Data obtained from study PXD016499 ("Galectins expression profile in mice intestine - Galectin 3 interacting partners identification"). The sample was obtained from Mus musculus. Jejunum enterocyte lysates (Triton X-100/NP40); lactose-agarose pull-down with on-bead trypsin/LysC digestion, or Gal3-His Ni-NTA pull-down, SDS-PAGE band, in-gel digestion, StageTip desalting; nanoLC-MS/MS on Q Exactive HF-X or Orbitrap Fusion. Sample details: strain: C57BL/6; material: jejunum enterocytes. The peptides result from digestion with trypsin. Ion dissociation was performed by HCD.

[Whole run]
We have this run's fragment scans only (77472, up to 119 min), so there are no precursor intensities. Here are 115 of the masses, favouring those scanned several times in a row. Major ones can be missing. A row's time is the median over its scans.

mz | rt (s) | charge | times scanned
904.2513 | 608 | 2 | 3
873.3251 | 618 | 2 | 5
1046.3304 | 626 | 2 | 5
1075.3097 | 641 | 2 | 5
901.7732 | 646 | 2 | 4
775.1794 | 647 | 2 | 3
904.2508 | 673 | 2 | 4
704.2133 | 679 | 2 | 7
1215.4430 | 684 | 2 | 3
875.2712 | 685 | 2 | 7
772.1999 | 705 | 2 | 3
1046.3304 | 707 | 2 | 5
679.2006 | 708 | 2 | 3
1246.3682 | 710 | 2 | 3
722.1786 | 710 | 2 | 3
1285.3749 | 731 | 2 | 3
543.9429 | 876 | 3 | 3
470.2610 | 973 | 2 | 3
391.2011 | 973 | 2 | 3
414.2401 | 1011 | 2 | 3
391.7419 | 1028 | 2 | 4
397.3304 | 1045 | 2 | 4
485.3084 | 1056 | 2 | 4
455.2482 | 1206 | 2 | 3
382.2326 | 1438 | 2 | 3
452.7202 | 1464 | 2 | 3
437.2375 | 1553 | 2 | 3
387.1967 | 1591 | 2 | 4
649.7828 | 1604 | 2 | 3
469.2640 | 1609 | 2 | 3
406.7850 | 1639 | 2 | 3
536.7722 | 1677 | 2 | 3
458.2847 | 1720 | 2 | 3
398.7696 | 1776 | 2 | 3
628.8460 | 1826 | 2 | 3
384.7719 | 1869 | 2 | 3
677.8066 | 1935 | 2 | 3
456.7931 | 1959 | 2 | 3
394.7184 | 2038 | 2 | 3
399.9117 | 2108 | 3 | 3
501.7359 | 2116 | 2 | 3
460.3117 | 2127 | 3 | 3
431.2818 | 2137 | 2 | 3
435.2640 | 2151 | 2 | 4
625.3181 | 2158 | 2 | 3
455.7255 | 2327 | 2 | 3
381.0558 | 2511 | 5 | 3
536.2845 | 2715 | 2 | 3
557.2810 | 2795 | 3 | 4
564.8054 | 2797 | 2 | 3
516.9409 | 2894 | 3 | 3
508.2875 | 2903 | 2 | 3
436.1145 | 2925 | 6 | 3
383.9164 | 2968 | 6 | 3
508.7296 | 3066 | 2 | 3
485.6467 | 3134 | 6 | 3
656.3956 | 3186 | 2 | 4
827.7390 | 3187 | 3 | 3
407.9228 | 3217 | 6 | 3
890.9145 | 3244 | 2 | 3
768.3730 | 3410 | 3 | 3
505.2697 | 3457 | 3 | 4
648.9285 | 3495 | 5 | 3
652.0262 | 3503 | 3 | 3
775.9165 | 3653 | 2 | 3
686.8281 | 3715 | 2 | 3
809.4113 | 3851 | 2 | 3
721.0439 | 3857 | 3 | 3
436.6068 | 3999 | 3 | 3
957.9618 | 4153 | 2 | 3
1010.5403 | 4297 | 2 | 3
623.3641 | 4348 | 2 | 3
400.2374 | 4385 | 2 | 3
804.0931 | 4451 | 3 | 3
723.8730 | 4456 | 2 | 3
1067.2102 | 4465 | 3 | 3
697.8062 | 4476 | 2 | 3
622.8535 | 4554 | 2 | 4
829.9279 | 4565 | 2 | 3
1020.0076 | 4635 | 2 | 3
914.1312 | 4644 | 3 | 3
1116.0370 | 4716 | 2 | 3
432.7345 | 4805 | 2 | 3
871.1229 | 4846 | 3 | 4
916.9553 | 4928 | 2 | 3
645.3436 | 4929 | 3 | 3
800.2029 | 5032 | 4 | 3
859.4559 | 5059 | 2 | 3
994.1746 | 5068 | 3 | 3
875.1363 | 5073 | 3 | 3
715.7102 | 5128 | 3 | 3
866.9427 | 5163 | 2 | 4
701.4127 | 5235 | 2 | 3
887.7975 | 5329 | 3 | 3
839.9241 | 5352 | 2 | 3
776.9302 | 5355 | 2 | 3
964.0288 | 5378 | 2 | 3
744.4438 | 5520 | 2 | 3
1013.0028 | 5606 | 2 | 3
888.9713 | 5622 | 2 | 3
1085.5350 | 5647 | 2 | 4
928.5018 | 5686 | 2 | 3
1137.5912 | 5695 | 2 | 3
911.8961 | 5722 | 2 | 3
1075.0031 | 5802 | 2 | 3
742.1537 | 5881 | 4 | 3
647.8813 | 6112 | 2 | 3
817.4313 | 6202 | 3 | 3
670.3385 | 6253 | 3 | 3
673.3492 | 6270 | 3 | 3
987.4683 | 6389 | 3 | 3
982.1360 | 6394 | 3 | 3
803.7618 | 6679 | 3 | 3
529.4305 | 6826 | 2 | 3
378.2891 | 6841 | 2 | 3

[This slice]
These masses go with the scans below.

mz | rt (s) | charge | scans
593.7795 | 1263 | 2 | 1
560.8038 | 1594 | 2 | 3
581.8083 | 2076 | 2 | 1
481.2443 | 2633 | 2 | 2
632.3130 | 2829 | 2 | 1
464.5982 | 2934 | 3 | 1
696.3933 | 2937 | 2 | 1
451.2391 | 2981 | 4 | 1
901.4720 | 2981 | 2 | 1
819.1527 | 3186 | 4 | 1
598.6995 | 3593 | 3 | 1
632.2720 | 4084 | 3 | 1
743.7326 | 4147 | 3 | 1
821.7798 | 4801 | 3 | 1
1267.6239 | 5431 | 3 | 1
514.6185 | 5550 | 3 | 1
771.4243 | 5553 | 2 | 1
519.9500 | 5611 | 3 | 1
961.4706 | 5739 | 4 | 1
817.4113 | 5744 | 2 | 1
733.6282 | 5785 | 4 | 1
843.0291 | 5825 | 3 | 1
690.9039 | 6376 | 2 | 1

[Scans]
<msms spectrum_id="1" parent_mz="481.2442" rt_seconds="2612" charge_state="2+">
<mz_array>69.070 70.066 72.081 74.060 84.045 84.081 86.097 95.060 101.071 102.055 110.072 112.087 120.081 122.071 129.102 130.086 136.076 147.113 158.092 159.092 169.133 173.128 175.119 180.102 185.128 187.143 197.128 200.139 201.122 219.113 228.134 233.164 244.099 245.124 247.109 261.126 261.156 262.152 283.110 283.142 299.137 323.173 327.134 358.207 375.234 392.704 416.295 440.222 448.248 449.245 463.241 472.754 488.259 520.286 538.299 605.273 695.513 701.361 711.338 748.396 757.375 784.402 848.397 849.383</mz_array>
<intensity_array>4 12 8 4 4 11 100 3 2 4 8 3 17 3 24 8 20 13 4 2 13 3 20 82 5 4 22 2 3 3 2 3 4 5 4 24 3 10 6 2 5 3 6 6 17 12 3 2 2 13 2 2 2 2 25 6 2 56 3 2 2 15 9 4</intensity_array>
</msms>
Potential peptides:
  IM[Oxidation]YYLSR	almost certain, 99%
Annotated peaks: immonium L/I at 86.097 | y5 at 701.361 | y4 at 538.299 | b2 at 261.126 | b2-CH4SO at 197.128 | y1 at 175.119 | immonium Y at 136.076 | y3 at 375.234 | y6-CH4SO at 784.402 | precursor-CH4SO++ at 449.245 | y2 at 262.152 | y6 at 848.397 | y3-NH3 at 358.207 | int YY at 327.134 | y2-NH3 at 245.124 | int YY-CO at 299.137 | y1-NH3 at 158.092 | int LS-CO at 173.128 | immonium R-NH3 at 112.087 | int LS at 201.122 | y4-H2O at 520.286

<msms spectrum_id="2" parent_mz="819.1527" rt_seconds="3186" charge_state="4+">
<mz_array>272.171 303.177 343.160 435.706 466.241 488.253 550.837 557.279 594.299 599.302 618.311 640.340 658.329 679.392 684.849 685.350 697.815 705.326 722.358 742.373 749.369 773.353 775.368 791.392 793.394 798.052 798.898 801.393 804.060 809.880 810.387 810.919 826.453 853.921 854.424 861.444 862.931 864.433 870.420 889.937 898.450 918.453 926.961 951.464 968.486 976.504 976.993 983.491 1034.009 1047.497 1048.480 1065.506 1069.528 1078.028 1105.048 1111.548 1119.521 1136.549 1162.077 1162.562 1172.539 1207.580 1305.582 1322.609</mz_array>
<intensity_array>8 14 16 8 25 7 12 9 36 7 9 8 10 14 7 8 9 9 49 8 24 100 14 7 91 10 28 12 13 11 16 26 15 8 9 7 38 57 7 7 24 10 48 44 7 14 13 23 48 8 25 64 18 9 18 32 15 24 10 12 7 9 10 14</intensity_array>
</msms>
Potential peptides:
  RQSGQTDPLQKEEVQAGVDAANSAAQQYQR	almost certain, 99%
Annotated peaks: b7 at 773.353 | y6 at 793.394 | y9 at 1065.506 | y7 at 864.433 | y5 at 722.358 | b17++ at 926.961 | b19++ at 1034.009 | y8 at 951.464 | b15++ at 862.931 | y4 at 594.299 | b10 at 1111.548 | b14++ at 798.898 | y3 at 466.241 | y9-NH3 at 1048.480 | b13++ at 749.369 | y10 at 1136.549 | b16++ at 898.450 | b9 at 983.491 | b20++ at 1069.528 | b21++ at 1105.048 | int AGVD at 343.160 | y10-NH3 at 1119.521 | b18++ at 976.504 | y12 at 1322.609 | y2 at 303.177 | y15++ at 775.368 | b23+++ at 804.060 | b6 at 658.329 | y12-NH3 at 1305.582 | b22++ at 1162.077 | b17-NH3++ at 918.453 | b5 at 557.279 | y5-NH3 at 705.326 | b15-NH3++ at 854.424 | b17+++ at 618.311 | y11 at 1207.580 | b8++ at 435.706 | b12++ isotope at 685.350 | y9-H2O at 1047.497 | b15-H2O++ at 853.921 | b16-NH3++ at 889.937 | b12++ at 684.849 | b16+++ at 599.302

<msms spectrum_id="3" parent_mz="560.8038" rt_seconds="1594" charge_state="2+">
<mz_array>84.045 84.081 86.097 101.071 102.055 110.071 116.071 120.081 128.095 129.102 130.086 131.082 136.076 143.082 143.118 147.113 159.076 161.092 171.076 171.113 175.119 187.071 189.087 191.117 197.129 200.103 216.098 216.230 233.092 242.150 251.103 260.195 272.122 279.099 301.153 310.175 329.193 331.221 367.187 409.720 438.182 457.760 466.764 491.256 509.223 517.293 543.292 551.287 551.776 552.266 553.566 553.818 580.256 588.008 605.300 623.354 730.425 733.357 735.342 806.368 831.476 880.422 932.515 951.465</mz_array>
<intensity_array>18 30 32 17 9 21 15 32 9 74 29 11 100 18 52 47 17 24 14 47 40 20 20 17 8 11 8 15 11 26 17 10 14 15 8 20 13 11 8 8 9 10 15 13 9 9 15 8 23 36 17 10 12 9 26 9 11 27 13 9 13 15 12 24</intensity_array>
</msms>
Potential peptides:
  STTTGHLIYK	almost certain, 99%
Annotated peaks: immonium Y at 136.076 | y1-H2O at 129.102 | y1 at 147.113 | immonium L/I at 86.097 | immonium K-NH3 at 84.081 | y1-NH3 at 130.086 | a2 at 161.092 | immonium H at 110.071 | y2 at 310.175 | b2 at 189.087 | y8++ at 466.764 | b2-H2O at 171.076 | b3-H2O at 272.122 | y7 at 831.476 | y8 at 932.515 | y6 at 730.425 | y8-H2O++ at 457.760 | y9++ at 517.293
Further peaks fit a co-eluting peptide: AVAFQNSQTR (2+, m/z 561.29): b2 at 171.113 | y1 at 175.119 | b3 at 242.150 | y4 at 491.256 | y5 at 605.300 | y6 at 733.357 | y7 at 880.422 | y8 at 951.465

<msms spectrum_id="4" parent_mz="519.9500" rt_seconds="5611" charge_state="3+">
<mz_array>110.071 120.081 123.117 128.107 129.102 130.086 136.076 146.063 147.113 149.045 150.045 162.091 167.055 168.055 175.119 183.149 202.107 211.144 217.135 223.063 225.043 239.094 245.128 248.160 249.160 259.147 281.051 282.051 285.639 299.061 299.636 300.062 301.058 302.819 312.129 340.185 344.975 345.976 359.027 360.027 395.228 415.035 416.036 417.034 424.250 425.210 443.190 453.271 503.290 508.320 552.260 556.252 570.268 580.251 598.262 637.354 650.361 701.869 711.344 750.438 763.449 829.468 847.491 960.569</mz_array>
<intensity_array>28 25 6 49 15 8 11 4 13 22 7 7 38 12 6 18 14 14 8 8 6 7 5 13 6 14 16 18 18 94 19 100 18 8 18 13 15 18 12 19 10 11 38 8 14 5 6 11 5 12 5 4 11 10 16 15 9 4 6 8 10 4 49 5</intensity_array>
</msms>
Potential peptides:
  [Acetyl]-IMSSHLPIELFTK	highly likely, 85%
Annotated peaks: y7 at 847.491 | a1 at 128.107 | immonium H at 110.071 | immonium F at 120.081 | b5++ at 299.636 | int SSH at 312.129 | b5 at 598.262 | y5 at 637.354 | y1-H2O at 129.102 | y7++ at 424.250 | a2 at 259.147 | int PIE at 340.185 | y1 at 147.113 | y2 at 248.160 | a5 at 570.268 | int LPIE at 453.271 | b5-H2O at 580.251 | y3 at 395.228 | y6 at 750.438 | y1-NH3 at 130.086 | b6 at 711.344 | b4-H2O at 443.190 | y8 at 960.569 | y12++ at 701.869

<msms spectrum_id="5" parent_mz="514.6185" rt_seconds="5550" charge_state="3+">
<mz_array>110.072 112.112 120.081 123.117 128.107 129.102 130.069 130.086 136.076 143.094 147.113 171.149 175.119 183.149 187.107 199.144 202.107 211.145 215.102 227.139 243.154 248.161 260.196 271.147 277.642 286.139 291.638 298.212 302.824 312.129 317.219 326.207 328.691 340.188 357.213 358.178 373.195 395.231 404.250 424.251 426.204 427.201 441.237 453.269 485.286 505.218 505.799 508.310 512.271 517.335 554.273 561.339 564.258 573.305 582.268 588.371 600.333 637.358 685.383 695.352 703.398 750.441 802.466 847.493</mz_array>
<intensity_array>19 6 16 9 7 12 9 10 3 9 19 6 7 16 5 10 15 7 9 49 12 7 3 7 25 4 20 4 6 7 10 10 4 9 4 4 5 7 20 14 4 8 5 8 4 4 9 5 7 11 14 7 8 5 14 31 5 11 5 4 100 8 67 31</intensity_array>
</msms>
Against scan 4, the neutral mass is about 15.99 Da lighter. Shared peaks include scan 4's y1, y2, y3, y5, y6, y7 and y7++. Moved by the same mass, divided by the ion's charge: that scan's b5 to 582.268, b5++ to 291.638, b6 to 695.352.
Potential peptides:
  [Delta:H(2)C(2)]-IMSSHLPIELFTK	highly likely, 85%
Annotated peaks: y7 at 847.493 | b5++ at 291.638 | immonium H at 110.072 | y1 at 147.113 | immonium F at 120.081 | a5 at 554.273 | b5 at 582.268 | y7++ at 424.251 | a2 at 243.154 | y1-H2O at 129.102 | y5 at 637.358 | y1-NH3 at 130.086 | int PIE at 340.188 | b5-H2O at 564.258 | y6 at 750.441 | int LPIE at 453.269 | b4-H2O at 427.201 | int SSH at 312.129 | b2 at 271.147 | y3 at 395.231 | y2 at 248.161 | a1 at 112.112 | y4 at 508.310 | b3 at 358.178 | b6 at 695.352

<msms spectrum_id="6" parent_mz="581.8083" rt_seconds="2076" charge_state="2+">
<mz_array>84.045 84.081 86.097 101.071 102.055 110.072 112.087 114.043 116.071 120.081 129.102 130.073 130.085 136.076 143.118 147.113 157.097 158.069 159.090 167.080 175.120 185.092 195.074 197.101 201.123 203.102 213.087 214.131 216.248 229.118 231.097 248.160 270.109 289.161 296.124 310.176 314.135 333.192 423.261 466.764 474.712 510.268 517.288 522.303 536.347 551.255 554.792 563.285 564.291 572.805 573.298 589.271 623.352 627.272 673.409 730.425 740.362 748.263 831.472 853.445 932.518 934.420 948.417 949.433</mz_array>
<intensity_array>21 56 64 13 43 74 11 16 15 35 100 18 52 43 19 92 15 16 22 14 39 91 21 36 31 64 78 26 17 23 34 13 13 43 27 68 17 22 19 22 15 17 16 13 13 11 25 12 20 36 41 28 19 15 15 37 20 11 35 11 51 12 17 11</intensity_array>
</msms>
Against scan 3, the neutral mass is about 42.01 Da heavier. The peaks in common include that scan's y1, y2, y6, y7, y8, y8++ and y9++. Moved by the same mass: scan 3's b2 to 231.097.
Potential peptides:
  [Acetyl]-STTTGHLIYK	highly likely, 85%
Annotated peaks: y1-H2O at 129.102 | y1 at 147.113 | b2-H2O at 213.087 | immonium H at 110.072 | y2 at 310.176 | immonium L/I at 86.097 | a2 at 203.102 | immonium K-NH3 at 84.081 | y1-NH3 at 130.085 | y8 at 932.518 | immonium Y at 136.076 | a1 at 102.055 | precursor-NH3++ at 573.298 | y6 at 730.425 | precursor-H2O++ at 572.805 | y7 at 831.472 | b2 at 231.097 | y8++ at 466.764 | b7 at 740.362 | y3 at 423.261 | b6++ at 314.135 | y9++ at 517.288 | b6 at 627.272 | y5 at 673.409 | y4 at 536.347 | b8 at 853.445

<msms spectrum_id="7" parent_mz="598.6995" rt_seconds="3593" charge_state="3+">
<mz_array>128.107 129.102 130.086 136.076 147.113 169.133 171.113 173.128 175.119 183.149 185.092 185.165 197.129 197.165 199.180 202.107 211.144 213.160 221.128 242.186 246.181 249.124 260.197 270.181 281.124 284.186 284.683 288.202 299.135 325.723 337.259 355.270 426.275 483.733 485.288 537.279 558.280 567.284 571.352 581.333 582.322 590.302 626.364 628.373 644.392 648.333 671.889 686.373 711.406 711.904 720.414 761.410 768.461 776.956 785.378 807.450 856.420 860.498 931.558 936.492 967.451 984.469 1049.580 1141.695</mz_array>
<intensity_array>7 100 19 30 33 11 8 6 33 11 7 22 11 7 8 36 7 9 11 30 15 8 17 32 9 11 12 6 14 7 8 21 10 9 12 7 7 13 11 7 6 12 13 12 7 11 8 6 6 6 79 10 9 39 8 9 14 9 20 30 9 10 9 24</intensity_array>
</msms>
Potential peptides:
  IKLPSNPISTLRVEVK	almost certain, 99%
Annotated peaks: y1-H2O at 129.102 | y13++ at 720.414 | y14++ at 776.956 | y1 at 147.113 | b5++ at 270.181 | b2 at 242.186 | y10 at 1141.695 | b3 at 355.270 | y8 at 931.558 | y1-NH3 at 130.086 | y2 at 246.181 | int PSN at 299.135 | y11++ at 628.373 | b3-H2O++ at 169.133 | y10++ at 571.352 | int PSN-H2O at 281.124 | b3-H2O at 337.259 | y12++ at 671.889 | y13-NH3++ at 711.904 | y13-H2O++ at 711.406

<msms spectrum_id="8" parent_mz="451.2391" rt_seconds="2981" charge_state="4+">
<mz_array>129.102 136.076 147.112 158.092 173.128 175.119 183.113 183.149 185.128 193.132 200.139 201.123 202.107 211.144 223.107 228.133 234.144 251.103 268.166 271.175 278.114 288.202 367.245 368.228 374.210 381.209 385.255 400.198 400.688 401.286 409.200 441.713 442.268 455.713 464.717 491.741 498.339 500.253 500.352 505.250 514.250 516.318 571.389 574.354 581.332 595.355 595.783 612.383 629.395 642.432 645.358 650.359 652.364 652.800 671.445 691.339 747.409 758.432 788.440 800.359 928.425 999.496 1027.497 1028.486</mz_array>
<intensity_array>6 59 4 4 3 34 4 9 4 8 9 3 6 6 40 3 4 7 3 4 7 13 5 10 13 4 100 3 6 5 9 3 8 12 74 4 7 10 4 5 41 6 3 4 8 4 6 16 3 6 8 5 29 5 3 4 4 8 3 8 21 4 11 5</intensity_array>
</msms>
Potential peptides:
  HTRFEEQVYNIPIR	almost certain, 99%
Annotated peaks: y3 at 385.255 | b7++ at 464.717 | immonium Y at 136.076 | b8++ at 514.250 | y1 at 175.119 | b7 at 928.425 | y5 at 612.383 | y2 at 288.202 | b7-H2O++ at 455.713 | b8 at 1027.497 | y3-NH3 at 368.228 | int IP-CO at 183.149 | int QV-CO at 200.139 | y3++ at 193.132 | y4 at 498.339 | int YN at 278.114 | int IP at 211.144 | b6++ at 400.688 | b9++ at 595.783 | b10++ at 652.800 | b8-H2O++ at 505.250 | y3-H2O at 367.245 | y1-NH3 at 158.092 | a8 at 999.496 | y2-NH3 at 271.175 | y5-NH3 at 595.355 | int QV at 228.133

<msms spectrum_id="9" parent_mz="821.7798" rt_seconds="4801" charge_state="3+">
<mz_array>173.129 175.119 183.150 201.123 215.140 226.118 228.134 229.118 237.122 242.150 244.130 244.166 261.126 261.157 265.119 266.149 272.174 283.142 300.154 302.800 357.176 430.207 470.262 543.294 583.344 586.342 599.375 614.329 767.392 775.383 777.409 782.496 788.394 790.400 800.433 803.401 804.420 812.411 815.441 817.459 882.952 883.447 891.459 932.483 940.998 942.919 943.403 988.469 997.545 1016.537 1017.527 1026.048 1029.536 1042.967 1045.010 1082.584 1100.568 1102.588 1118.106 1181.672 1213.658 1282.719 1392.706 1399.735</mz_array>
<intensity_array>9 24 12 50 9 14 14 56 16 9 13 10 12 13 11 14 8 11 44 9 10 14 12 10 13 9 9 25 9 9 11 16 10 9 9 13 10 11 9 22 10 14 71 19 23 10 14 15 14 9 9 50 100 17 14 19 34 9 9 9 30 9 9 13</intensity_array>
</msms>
Potential peptides:
  DLALGLVPGDRLVEINGQNVENK	highly likely, 90%
Annotated peaks: y16++ at 891.459 | b2 at 229.118 | y19++ at 1026.048 | a2 at 201.123 | b3 at 300.154 | y17++ at 940.998 | y17-NH3++ at 932.483 | y20++ at 1082.584 | y18++ at 997.545 | y16-NH3++ isotope at 883.447 | y2 at 261.157 | y2-NH3 at 244.130 | b6 at 583.344 | b5 at 470.262 | y7 at 788.394 | y16-NH3++ at 882.952 | y6-H2O++ at 357.176 | y21++ at 1118.106 | y19-NH3++ at 1017.527 | int ALG at 242.150
Further peaks fit a co-eluting peptide: DKWLAPDGLIFPDR (2+, m/z 821.93): y1 at 175.119 | b3 at 430.207 | b4 at 543.294 | b5 at 614.329 | y7 at 817.459 | y9 at 1029.536 | y10 at 1100.568 | y11 at 1213.658 | y12 at 1399.735

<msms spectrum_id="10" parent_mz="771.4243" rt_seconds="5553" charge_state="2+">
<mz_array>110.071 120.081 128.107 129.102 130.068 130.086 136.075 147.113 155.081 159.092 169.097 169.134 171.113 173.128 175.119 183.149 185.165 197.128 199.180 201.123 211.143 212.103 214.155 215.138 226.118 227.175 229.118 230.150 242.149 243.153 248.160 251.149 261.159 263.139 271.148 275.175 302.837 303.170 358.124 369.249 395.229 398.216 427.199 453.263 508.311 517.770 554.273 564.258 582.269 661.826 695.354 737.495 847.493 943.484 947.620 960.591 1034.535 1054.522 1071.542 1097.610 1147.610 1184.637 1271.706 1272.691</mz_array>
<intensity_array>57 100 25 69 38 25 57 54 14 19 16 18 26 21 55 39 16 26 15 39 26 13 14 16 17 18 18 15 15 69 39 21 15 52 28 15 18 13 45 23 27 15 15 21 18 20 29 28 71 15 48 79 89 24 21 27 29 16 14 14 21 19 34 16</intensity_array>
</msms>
The same neutral mass as scan 5, in a different charge state and at about the same time. The peaks in common include that scan's b2, b5, b6, y1, y2, y3, y4 and y7.
Potential peptides:
  [Delta:H(2)C(2)]-IMSSHLPIELFTK	highly likely, 85%
Annotated peaks: immonium F at 120.081 | y7 at 847.493 | b5 at 582.269 | a2 at 243.153 | y1-H2O at 129.102 | immonium H at 110.071 | y1 at 147.113 | b6 at 695.354 | y2 at 248.160 | int LP-CO at 183.149 | y11 at 1271.706 | b9 at 1034.535 | a5 at 554.273 | b5-H2O at 564.258 | b2 at 271.148 | y3 at 395.229 | int LP at 211.143 | y1-NH3 at 130.086 | b10 at 1147.610 | int HL at 251.149 | b9++ at 517.770 | y4 at 508.311 | b4-H2O at 427.199 | int LF at 261.159 | y2-H2O at 230.150

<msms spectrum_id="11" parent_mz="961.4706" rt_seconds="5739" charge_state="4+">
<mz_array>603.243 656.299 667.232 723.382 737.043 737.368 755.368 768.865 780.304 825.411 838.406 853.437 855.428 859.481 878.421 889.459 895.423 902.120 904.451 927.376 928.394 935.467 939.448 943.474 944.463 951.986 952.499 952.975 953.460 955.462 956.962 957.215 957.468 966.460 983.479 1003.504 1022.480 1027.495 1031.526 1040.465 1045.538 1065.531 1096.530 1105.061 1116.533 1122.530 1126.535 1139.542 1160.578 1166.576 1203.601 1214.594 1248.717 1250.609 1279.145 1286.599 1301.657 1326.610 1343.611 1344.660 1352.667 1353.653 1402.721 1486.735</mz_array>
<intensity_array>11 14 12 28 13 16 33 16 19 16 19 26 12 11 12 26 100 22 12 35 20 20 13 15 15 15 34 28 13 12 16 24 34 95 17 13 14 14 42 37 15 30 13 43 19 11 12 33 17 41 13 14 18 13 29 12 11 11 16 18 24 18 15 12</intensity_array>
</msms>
Potential peptides: not identified

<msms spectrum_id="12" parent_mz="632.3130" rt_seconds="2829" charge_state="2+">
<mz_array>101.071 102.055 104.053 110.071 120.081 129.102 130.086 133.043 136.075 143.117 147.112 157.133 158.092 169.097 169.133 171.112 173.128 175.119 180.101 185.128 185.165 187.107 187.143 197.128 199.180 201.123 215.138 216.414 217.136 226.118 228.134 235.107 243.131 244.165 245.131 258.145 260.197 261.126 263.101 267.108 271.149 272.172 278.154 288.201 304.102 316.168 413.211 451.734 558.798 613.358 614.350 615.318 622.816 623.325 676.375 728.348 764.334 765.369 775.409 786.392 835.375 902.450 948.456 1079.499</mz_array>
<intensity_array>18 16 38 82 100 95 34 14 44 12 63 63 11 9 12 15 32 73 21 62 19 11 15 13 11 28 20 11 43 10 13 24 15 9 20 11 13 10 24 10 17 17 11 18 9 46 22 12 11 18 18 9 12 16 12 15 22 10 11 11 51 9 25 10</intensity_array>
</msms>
Potential peptides:
  ALMLAMGYHEK	almost certain, 99%
Annotated peaks: y1-H2O at 129.102 | immonium H at 110.071 | y1 at 147.112 | a2 at 157.133 | b2 at 185.128 | y7 at 835.375 | b3 at 316.168 | immonium Y at 136.075 | immonium M at 104.053 | y1-NH3 at 130.086 | y8 at 948.456 | y3 at 413.211 | y6 at 764.334 | immonium E at 102.055 | y2-H2O at 258.145 | y9 at 1079.499

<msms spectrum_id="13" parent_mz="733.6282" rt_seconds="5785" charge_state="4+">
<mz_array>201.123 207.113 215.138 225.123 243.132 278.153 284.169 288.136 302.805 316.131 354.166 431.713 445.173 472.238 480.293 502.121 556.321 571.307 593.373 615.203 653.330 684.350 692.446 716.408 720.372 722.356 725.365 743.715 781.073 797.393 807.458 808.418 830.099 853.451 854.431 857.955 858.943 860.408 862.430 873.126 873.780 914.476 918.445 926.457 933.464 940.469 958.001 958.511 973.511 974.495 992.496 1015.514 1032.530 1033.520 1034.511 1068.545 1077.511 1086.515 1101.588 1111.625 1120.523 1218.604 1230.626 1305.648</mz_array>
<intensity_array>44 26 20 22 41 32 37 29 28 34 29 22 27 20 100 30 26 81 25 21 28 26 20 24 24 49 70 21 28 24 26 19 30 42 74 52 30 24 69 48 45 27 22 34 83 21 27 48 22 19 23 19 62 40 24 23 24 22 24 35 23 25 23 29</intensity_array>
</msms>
Potential peptides:
  DLKDVPEGYSLYLAHEFFDVLPVHK	almost certain, 99%
Annotated peaks: y4 at 480.293 | b5 at 571.307 | b8 at 854.431 | y14++ at 857.955 | y16++ isotope at 958.511 | a2 at 201.123 | y2 at 284.169 | y15++ at 914.476 | y16++ at 958.001 | y7 at 807.458 | y11++ at 684.350 | y5 at 593.373 | b7 at 797.393 | y9 at 1101.588 | b19++ at 1120.523 | y21++ at 1230.626 | b10-H2O at 1086.515 | y6 at 692.446 | b4 at 472.238

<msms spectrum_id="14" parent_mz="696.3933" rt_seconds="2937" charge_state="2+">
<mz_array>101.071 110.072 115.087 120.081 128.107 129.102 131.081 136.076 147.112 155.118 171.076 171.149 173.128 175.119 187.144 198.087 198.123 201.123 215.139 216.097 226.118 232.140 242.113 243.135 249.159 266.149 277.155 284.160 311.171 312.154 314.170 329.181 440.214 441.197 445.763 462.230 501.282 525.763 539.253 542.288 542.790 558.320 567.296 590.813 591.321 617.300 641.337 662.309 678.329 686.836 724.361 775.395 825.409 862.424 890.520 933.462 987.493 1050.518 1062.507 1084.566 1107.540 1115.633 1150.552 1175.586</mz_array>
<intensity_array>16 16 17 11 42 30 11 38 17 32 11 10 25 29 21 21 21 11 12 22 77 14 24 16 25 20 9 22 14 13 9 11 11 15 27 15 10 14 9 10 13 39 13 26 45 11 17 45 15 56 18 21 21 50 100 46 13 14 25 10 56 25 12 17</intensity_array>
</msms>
Potential peptides:
  YLPQPLLSHAPR	highly likely, 90%
Annotated peaks: y8 at 890.520 | y10++ at 558.320 | immonium Y at 136.076 | y1 at 175.119 | y8++ at 445.763 | y10 at 1115.633 | a2 at 249.159 | immonium Q at 101.071 | immonium H at 110.072 | y5 at 567.296 | y9-NH3++ at 501.282 | b2 at 277.155
Further peaks fit a co-eluting peptide: QSLEASLAETEGR (2+, m/z 695.84): b2 at 216.097 | y2 at 232.140 | b3 at 329.181 | y4 at 462.230 | y6 at 662.309 | y7 at 775.395 | y8 at 862.424 | y9 at 933.462 | y10 at 1062.507 | y11 at 1175.586

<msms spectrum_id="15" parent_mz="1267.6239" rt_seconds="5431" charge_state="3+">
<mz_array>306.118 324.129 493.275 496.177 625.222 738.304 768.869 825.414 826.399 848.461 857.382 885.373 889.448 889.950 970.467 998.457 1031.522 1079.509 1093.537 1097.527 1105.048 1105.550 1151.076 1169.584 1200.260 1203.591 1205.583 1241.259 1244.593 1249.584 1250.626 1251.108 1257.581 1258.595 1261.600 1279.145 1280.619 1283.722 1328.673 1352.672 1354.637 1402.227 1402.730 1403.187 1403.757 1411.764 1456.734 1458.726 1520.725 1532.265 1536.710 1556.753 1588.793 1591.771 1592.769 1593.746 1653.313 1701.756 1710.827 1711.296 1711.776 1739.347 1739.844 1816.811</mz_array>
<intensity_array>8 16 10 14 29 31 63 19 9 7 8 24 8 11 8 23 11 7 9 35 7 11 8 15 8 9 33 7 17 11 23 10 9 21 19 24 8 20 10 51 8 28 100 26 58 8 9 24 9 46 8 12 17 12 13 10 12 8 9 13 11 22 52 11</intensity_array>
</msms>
Potential peptides:
  ADHGDEIFLVFGYQFGNIKLPYTEEEEQLSRR	highly likely, 90%
Annotated peaks: y12++ at 768.869 | y29++ isotope at 1739.844 | y22++ at 1352.672 | y25++ at 1532.265 | b10 at 1097.527 | b7 at 738.304 | b6 at 625.222 | y23++ at 1402.227 | y24++ at 1458.726 | b8 at 885.373 | y21++ at 1279.145 | b9 at 998.457 | y20++ at 1250.626 | y29++ at 1739.347 | y10-H2O at 1258.595 | y13++ at 825.414 | precursor-H2O+++ at 1261.600 | b11 at 1244.593 | y26++ at 1588.793 | b3 at 324.129 | b5 at 496.177 | b14 at 1592.769 | y27++ at 1653.313 | y18++ isotope at 1105.550 | y17++ at 1031.522 | y14++ isotope at 889.950 | y28++ at 1710.827 | b3-H2O at 306.118 | a8 at 857.382 | y14++ at 889.448 | a9 at 970.467 | y12 at 1536.710 | b10-H2O at 1079.509 | y18++ at 1105.048

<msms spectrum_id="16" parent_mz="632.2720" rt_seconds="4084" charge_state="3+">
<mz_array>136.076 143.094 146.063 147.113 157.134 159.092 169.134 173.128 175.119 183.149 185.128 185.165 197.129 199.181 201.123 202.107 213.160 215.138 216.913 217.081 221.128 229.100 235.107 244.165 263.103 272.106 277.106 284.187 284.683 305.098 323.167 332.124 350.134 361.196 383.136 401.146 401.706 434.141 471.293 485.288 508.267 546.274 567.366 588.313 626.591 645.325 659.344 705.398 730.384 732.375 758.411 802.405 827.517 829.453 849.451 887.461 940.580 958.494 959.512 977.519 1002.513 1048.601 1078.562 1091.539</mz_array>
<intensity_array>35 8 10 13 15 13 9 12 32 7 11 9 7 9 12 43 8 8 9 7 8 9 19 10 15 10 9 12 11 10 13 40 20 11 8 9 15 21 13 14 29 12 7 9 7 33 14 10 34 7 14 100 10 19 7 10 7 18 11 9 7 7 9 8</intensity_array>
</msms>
Potential peptides:
  C[Pyro-carbamidomethyl]KENC[Carbamidomethyl]EGFELHFWR	more likely than not, 75%
Annotated peaks: y4 at 645.325 | y1 at 175.119 | y3 at 508.267 | y5 at 758.411 | immonium W at 159.092 | y4++ at 323.167 | y8++ at 546.274 | y2 at 361.196 | y6 at 887.461 | b2 at 272.106 | b3 at 401.146 | y8 at 1091.539 | b3-H2O at 383.136 | precursor-NH3+++ at 626.591

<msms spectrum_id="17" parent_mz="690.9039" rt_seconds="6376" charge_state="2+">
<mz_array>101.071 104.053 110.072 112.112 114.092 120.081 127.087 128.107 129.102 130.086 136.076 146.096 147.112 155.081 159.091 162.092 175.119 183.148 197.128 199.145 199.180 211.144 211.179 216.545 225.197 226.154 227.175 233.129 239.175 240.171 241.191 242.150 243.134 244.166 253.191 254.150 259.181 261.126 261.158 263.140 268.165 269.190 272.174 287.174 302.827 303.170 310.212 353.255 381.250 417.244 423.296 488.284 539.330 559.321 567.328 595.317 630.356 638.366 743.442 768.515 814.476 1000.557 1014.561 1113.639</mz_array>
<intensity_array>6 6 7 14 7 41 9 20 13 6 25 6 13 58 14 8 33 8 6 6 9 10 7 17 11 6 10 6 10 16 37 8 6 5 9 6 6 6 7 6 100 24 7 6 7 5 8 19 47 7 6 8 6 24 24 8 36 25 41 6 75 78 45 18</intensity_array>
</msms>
Potential peptides:
  [Delta:H(2)C(2)]-AGLLWALAAALER	highly likely, 90%
Annotated peaks: b3 at 268.165 | y9 at 1000.557 | y8 at 814.476 | b2 at 155.081 | b4 at 381.250 | y7 at 743.442 | y6 at 630.356 | y1 at 175.119 | b6 at 638.366 | b5 at 567.328 | y5 at 559.321 | a4 at 353.255 | y10 at 1113.639 | a3 at 240.171 | immonium W at 159.091 | int LL at 227.175 | a2 at 127.087 | int LL-CO at 199.180 | y4 at 488.284 | y3 at 417.244 | int LE at 243.134 | a5 at 539.330

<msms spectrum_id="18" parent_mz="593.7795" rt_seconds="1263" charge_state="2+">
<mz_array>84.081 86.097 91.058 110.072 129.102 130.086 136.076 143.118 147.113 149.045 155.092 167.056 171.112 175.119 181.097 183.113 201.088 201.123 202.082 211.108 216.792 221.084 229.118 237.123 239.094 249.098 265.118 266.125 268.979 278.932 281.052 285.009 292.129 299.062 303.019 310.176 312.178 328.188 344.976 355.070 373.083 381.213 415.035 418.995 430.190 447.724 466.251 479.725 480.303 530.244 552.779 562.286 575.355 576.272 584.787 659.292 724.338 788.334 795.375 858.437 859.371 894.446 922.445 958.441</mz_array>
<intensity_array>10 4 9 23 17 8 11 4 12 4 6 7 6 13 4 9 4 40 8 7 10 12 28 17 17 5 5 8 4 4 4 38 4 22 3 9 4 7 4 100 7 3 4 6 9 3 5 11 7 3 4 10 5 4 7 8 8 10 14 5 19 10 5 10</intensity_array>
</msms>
Potential peptides:
  EVVAEEM[Oxidation]AHR	almost certain, 99%
Annotated peaks: a2 at 201.123 | b2 at 229.118 | immonium H at 110.072 | y7 at 859.371 | y7-CH4SO at 795.375 | y1 at 175.119 | y8++ at 479.725 | y8-CH4SO at 894.446 | y6 at 788.334 | y8 at 958.441 | b3-H2O at 310.176 | y7++ at 430.190 | y6-CH4SO at 724.338 | y5 at 659.292 | b2-H2O at 211.108 | b3 at 328.188 | y4-CH4SO at 466.251 | y2 at 312.178 | y8-CH4SO++ at 447.724 | b4-H2O at 381.213

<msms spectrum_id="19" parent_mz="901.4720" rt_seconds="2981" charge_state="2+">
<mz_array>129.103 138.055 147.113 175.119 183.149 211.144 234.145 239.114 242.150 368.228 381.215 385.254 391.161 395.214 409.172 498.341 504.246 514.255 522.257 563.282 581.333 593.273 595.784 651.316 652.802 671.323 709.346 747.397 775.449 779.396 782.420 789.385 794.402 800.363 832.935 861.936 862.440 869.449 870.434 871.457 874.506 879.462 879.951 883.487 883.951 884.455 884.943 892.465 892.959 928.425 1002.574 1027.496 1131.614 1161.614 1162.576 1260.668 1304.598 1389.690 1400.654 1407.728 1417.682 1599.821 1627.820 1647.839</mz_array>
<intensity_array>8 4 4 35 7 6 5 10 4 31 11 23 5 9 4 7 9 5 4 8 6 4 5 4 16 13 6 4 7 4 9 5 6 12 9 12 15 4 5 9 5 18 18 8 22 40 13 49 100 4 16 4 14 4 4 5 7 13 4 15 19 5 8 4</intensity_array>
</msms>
The same neutral mass as scan 8, at another charge and at about the same time. Recurring here: that scan's b7, b8, b8++, b9++, b10++, y1, y3 and y4.
Potential peptides:
  HTRFEEQVYNIPIR	almost certain, 99%
Annotated peaks: precursor-NH3++ at 892.959 | precursor-H2O++ at 892.465 | y1 at 175.119 | y3-NH3 at 368.228 | y3 at 385.254 | b11 at 1417.682 | b10++ at 652.802 | y8 at 1002.574 | y11 at 1407.728 | y9 at 1131.614 | a11 at 1389.690 | b5 at 671.323 | b6 at 800.363 | b2 at 239.114 | y12++ at 782.420 | b3 at 395.214 | y13++ at 832.935 | b13 at 1627.820 | b10 at 1304.598 | int IP-CO at 183.149 | y4 at 498.341 | y6 at 775.449 | b11++ at 709.346 | int IP at 211.144 | y10 at 1260.668 | b8++ at 514.255 | y7 at 874.506 | a13 at 1599.821 | b9++ at 595.784 | b8 at 1027.496 | y13-NH3 at 1647.839 | b11-NH3 at 1400.654 | b7 at 928.425

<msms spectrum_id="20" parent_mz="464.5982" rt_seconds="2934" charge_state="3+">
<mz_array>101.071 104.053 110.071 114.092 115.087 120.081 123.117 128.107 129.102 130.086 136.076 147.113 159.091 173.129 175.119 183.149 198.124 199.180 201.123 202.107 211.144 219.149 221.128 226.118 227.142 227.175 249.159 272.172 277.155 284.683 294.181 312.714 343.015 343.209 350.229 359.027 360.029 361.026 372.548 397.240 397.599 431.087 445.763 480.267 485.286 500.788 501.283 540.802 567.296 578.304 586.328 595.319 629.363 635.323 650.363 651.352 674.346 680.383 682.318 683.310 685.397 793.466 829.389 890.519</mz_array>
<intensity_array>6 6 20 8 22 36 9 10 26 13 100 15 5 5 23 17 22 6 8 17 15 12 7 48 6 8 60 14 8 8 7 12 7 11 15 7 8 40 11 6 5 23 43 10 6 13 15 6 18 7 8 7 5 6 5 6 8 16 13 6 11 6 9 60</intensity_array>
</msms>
The same neutral mass as scan 14, in a different charge state and at about the same time. The peaks in common include scan 14's b2, y1, y5, y8 and y8++.
Potential peptides:
  YLPQPLLSHAPR	almost certain, 99%
Annotated peaks: immonium Y at 136.076 | a2 at 249.159 | y8 at 890.519 | int PQ at 226.118 | y8++ at 445.763 | y1 at 175.119 | int PQ-CO at 198.124 | immonium H at 110.071 | y5 at 567.296 | int LP-CO at 183.149 | y6 at 680.383 | y9-NH3++ at 501.283 | int LP at 211.144 | y2 at 272.172 | y9-H2O++ at 500.788 | y10+++ at 372.548 | y3 at 343.209 | y4 at 480.267 | b2 at 277.155 | int LS at 201.123 | int LL at 227.175 | y7 at 793.466 | int LL-CO at 199.180 | y7++ at 397.240 | immonium Q at 101.071 | int LS-CO at 173.129

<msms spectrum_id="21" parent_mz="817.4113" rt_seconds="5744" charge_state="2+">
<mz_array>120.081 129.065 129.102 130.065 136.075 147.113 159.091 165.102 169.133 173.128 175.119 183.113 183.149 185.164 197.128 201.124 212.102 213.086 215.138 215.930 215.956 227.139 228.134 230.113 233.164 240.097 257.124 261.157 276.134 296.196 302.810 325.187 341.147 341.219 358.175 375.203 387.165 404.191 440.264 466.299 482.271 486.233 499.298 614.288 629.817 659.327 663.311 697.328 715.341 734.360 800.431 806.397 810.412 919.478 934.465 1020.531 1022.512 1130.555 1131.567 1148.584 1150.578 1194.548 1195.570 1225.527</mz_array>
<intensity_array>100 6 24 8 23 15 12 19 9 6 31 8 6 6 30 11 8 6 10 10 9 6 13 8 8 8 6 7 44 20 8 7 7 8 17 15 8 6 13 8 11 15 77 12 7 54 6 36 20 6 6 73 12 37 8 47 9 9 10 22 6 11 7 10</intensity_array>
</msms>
Potential peptides:
  [Gln->pyro-Glu]-QVFQQTLFC[Carbamidomethyl]PGGLR	almost certain, 99%
Annotated peaks: immonium F at 120.081 | y5 at 499.298 | y7 at 806.397 | y6 at 659.327 | y9 at 1020.531 | int FQ at 276.134 | y8 at 919.478 | b6-H2O at 697.328 | y1 at 175.119 | int TL-H2O at 197.128 | y10 at 1148.584 | b6 at 715.341 | b3 at 358.175 | int VFQ at 375.203 | b4 at 486.233 | int GGL at 228.134 | b5 at 614.288 | b7-H2O at 810.412 | y5-NH3 at 482.271 | y10-NH3 at 1131.567 | int TL at 215.138 | int QT at 230.113 | a2 at 183.113 | int LF-CO at 233.164 | int PGG at 212.102 | int PGGL at 325.187 | y11-H2O++ at 629.817 | b3-NH3 at 341.147 | int LF at 261.157 | int QQ at 257.124 | int FQQ at 404.191

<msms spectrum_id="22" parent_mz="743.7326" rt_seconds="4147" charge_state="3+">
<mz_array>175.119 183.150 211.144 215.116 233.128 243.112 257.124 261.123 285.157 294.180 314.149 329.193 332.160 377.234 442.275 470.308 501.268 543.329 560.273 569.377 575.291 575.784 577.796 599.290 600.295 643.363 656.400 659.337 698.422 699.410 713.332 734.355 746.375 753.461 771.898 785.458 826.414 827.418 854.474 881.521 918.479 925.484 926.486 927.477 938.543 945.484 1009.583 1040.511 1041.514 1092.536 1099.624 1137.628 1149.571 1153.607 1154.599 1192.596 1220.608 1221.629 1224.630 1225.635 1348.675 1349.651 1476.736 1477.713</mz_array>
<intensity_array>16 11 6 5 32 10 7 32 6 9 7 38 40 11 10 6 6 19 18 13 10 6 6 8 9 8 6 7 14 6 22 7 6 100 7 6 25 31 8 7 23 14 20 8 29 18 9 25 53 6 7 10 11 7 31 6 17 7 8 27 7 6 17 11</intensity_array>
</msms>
Potential peptides:
  RISIVESC[Carbamidomethyl]FGAAGQPLTIPGR	almost certain, 99%
Annotated peaks: y7 at 753.461 | y3 at 329.193 | y9 at 938.543 | y5 at 543.329 | b8 at 945.484 | b14 at 1476.736 | b11 at 1220.608 | y1 at 175.119 | b6 at 698.422 | b5 at 569.377 | y7++ at 377.234 | b10 at 1149.571 | int PL-CO at 183.150 | b10++ at 575.291 | y4 at 442.275 | y12 at 1137.628 | y10 at 1009.583 | b8-H2O at 927.477 | b13 at 1348.675 | y8 at 881.521 | int AGQ at 257.124 | int PL at 211.144 | b7 at 785.458 | b4 at 470.308 | y6 at 656.400 | b9 at 1092.536 | y2-NH3 at 215.116

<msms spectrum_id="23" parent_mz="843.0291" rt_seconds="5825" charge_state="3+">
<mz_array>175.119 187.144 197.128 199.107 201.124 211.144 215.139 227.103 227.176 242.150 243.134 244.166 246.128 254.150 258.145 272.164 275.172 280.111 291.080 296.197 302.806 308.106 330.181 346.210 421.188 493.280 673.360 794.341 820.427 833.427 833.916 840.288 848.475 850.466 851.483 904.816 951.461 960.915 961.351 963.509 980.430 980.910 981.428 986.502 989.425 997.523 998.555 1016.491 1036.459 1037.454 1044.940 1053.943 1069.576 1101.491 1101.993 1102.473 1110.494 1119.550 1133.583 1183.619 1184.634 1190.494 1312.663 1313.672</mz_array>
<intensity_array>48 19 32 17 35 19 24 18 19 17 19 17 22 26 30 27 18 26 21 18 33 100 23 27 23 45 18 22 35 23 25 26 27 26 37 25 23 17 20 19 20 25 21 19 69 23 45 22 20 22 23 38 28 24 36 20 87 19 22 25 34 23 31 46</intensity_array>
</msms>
Potential peptides:
  FC[Carbamidomethyl]LEGMEESGSEGLDELIFAQK with a calcium ion in place of two protons (+37.947 Da); the site is not settled	about even, 40%
Annotated peaks: b2 at 308.106 | y20++ at 1110.494 | y18++ at 989.425 | y4 at 493.280 | y19++ at 1053.943 | y20-NH3++ at 1101.993 | y2-NH3 at 258.145 | y3 at 346.210 | y7 at 848.475 | a2 at 280.111 | y18-NH3++ at 980.910 | y20-H2O++ at 1101.491 | y21++ at 1190.494 | b3 at 421.188 | y19-H2O++ at 1044.940 | y18-H2O++ at 980.430 | y8 at 963.509 | y2 at 275.172 | y17++ at 960.915

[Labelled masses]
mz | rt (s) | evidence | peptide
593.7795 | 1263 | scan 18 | EVVAEEM[Oxidation]AHR
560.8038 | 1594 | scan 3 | STTTGHLIYK
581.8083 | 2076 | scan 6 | [Acetyl]-STTTGHLIYK
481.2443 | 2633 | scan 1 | IM[Oxidation]YYLSR
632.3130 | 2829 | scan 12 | ALMLAMGYHEK
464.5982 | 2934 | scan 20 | YLPQPLLSHAPR
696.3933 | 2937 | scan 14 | YLPQPLLSHAPR
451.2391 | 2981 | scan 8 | HTRFEEQVYNIPIR
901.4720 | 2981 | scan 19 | HTRFEEQVYNIPIR
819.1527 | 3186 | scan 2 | RQSGQTDPLQKEEVQAGVDAANSAAQQYQR
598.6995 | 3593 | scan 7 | IKLPSNPISTLRVEVK
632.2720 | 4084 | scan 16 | C[Pyro-carbamidomethyl]KENC[Carbamidomethyl]EGFELHFWR (uncertain)
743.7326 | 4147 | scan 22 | RISIVESC[Carbamidomethyl]FGAAGQPLTIPGR
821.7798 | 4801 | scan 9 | DLALGLVPGDRLVEINGQNVENK
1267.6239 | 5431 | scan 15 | ADHGDEIFLVFGYQFGNIKLPYTEEEEQLSRR
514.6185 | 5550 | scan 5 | [Delta:H(2)C(2)]-IMSSHLPIELFTK
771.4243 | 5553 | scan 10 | [Delta:H(2)C(2)]-IMSSHLPIELFTK
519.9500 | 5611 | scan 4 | [Acetyl]-IMSSHLPIELFTK
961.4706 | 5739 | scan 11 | unknown
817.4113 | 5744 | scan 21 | [Gln->pyro-Glu]-QVFQQTLFC[Carbamidomethyl]PGGLR
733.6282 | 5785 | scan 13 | DLKDVPEGYSLYLAHEFFDVLPVHK
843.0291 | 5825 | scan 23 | FC[Carbamidomethyl]LEGMEESGSEGLDELIFAQK with a calcium ion in place of two protons (+37.947 Da); the site is not settled (only a guess)
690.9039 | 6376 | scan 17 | [Delta:H(2)C(2)]-AGLLWALAAALER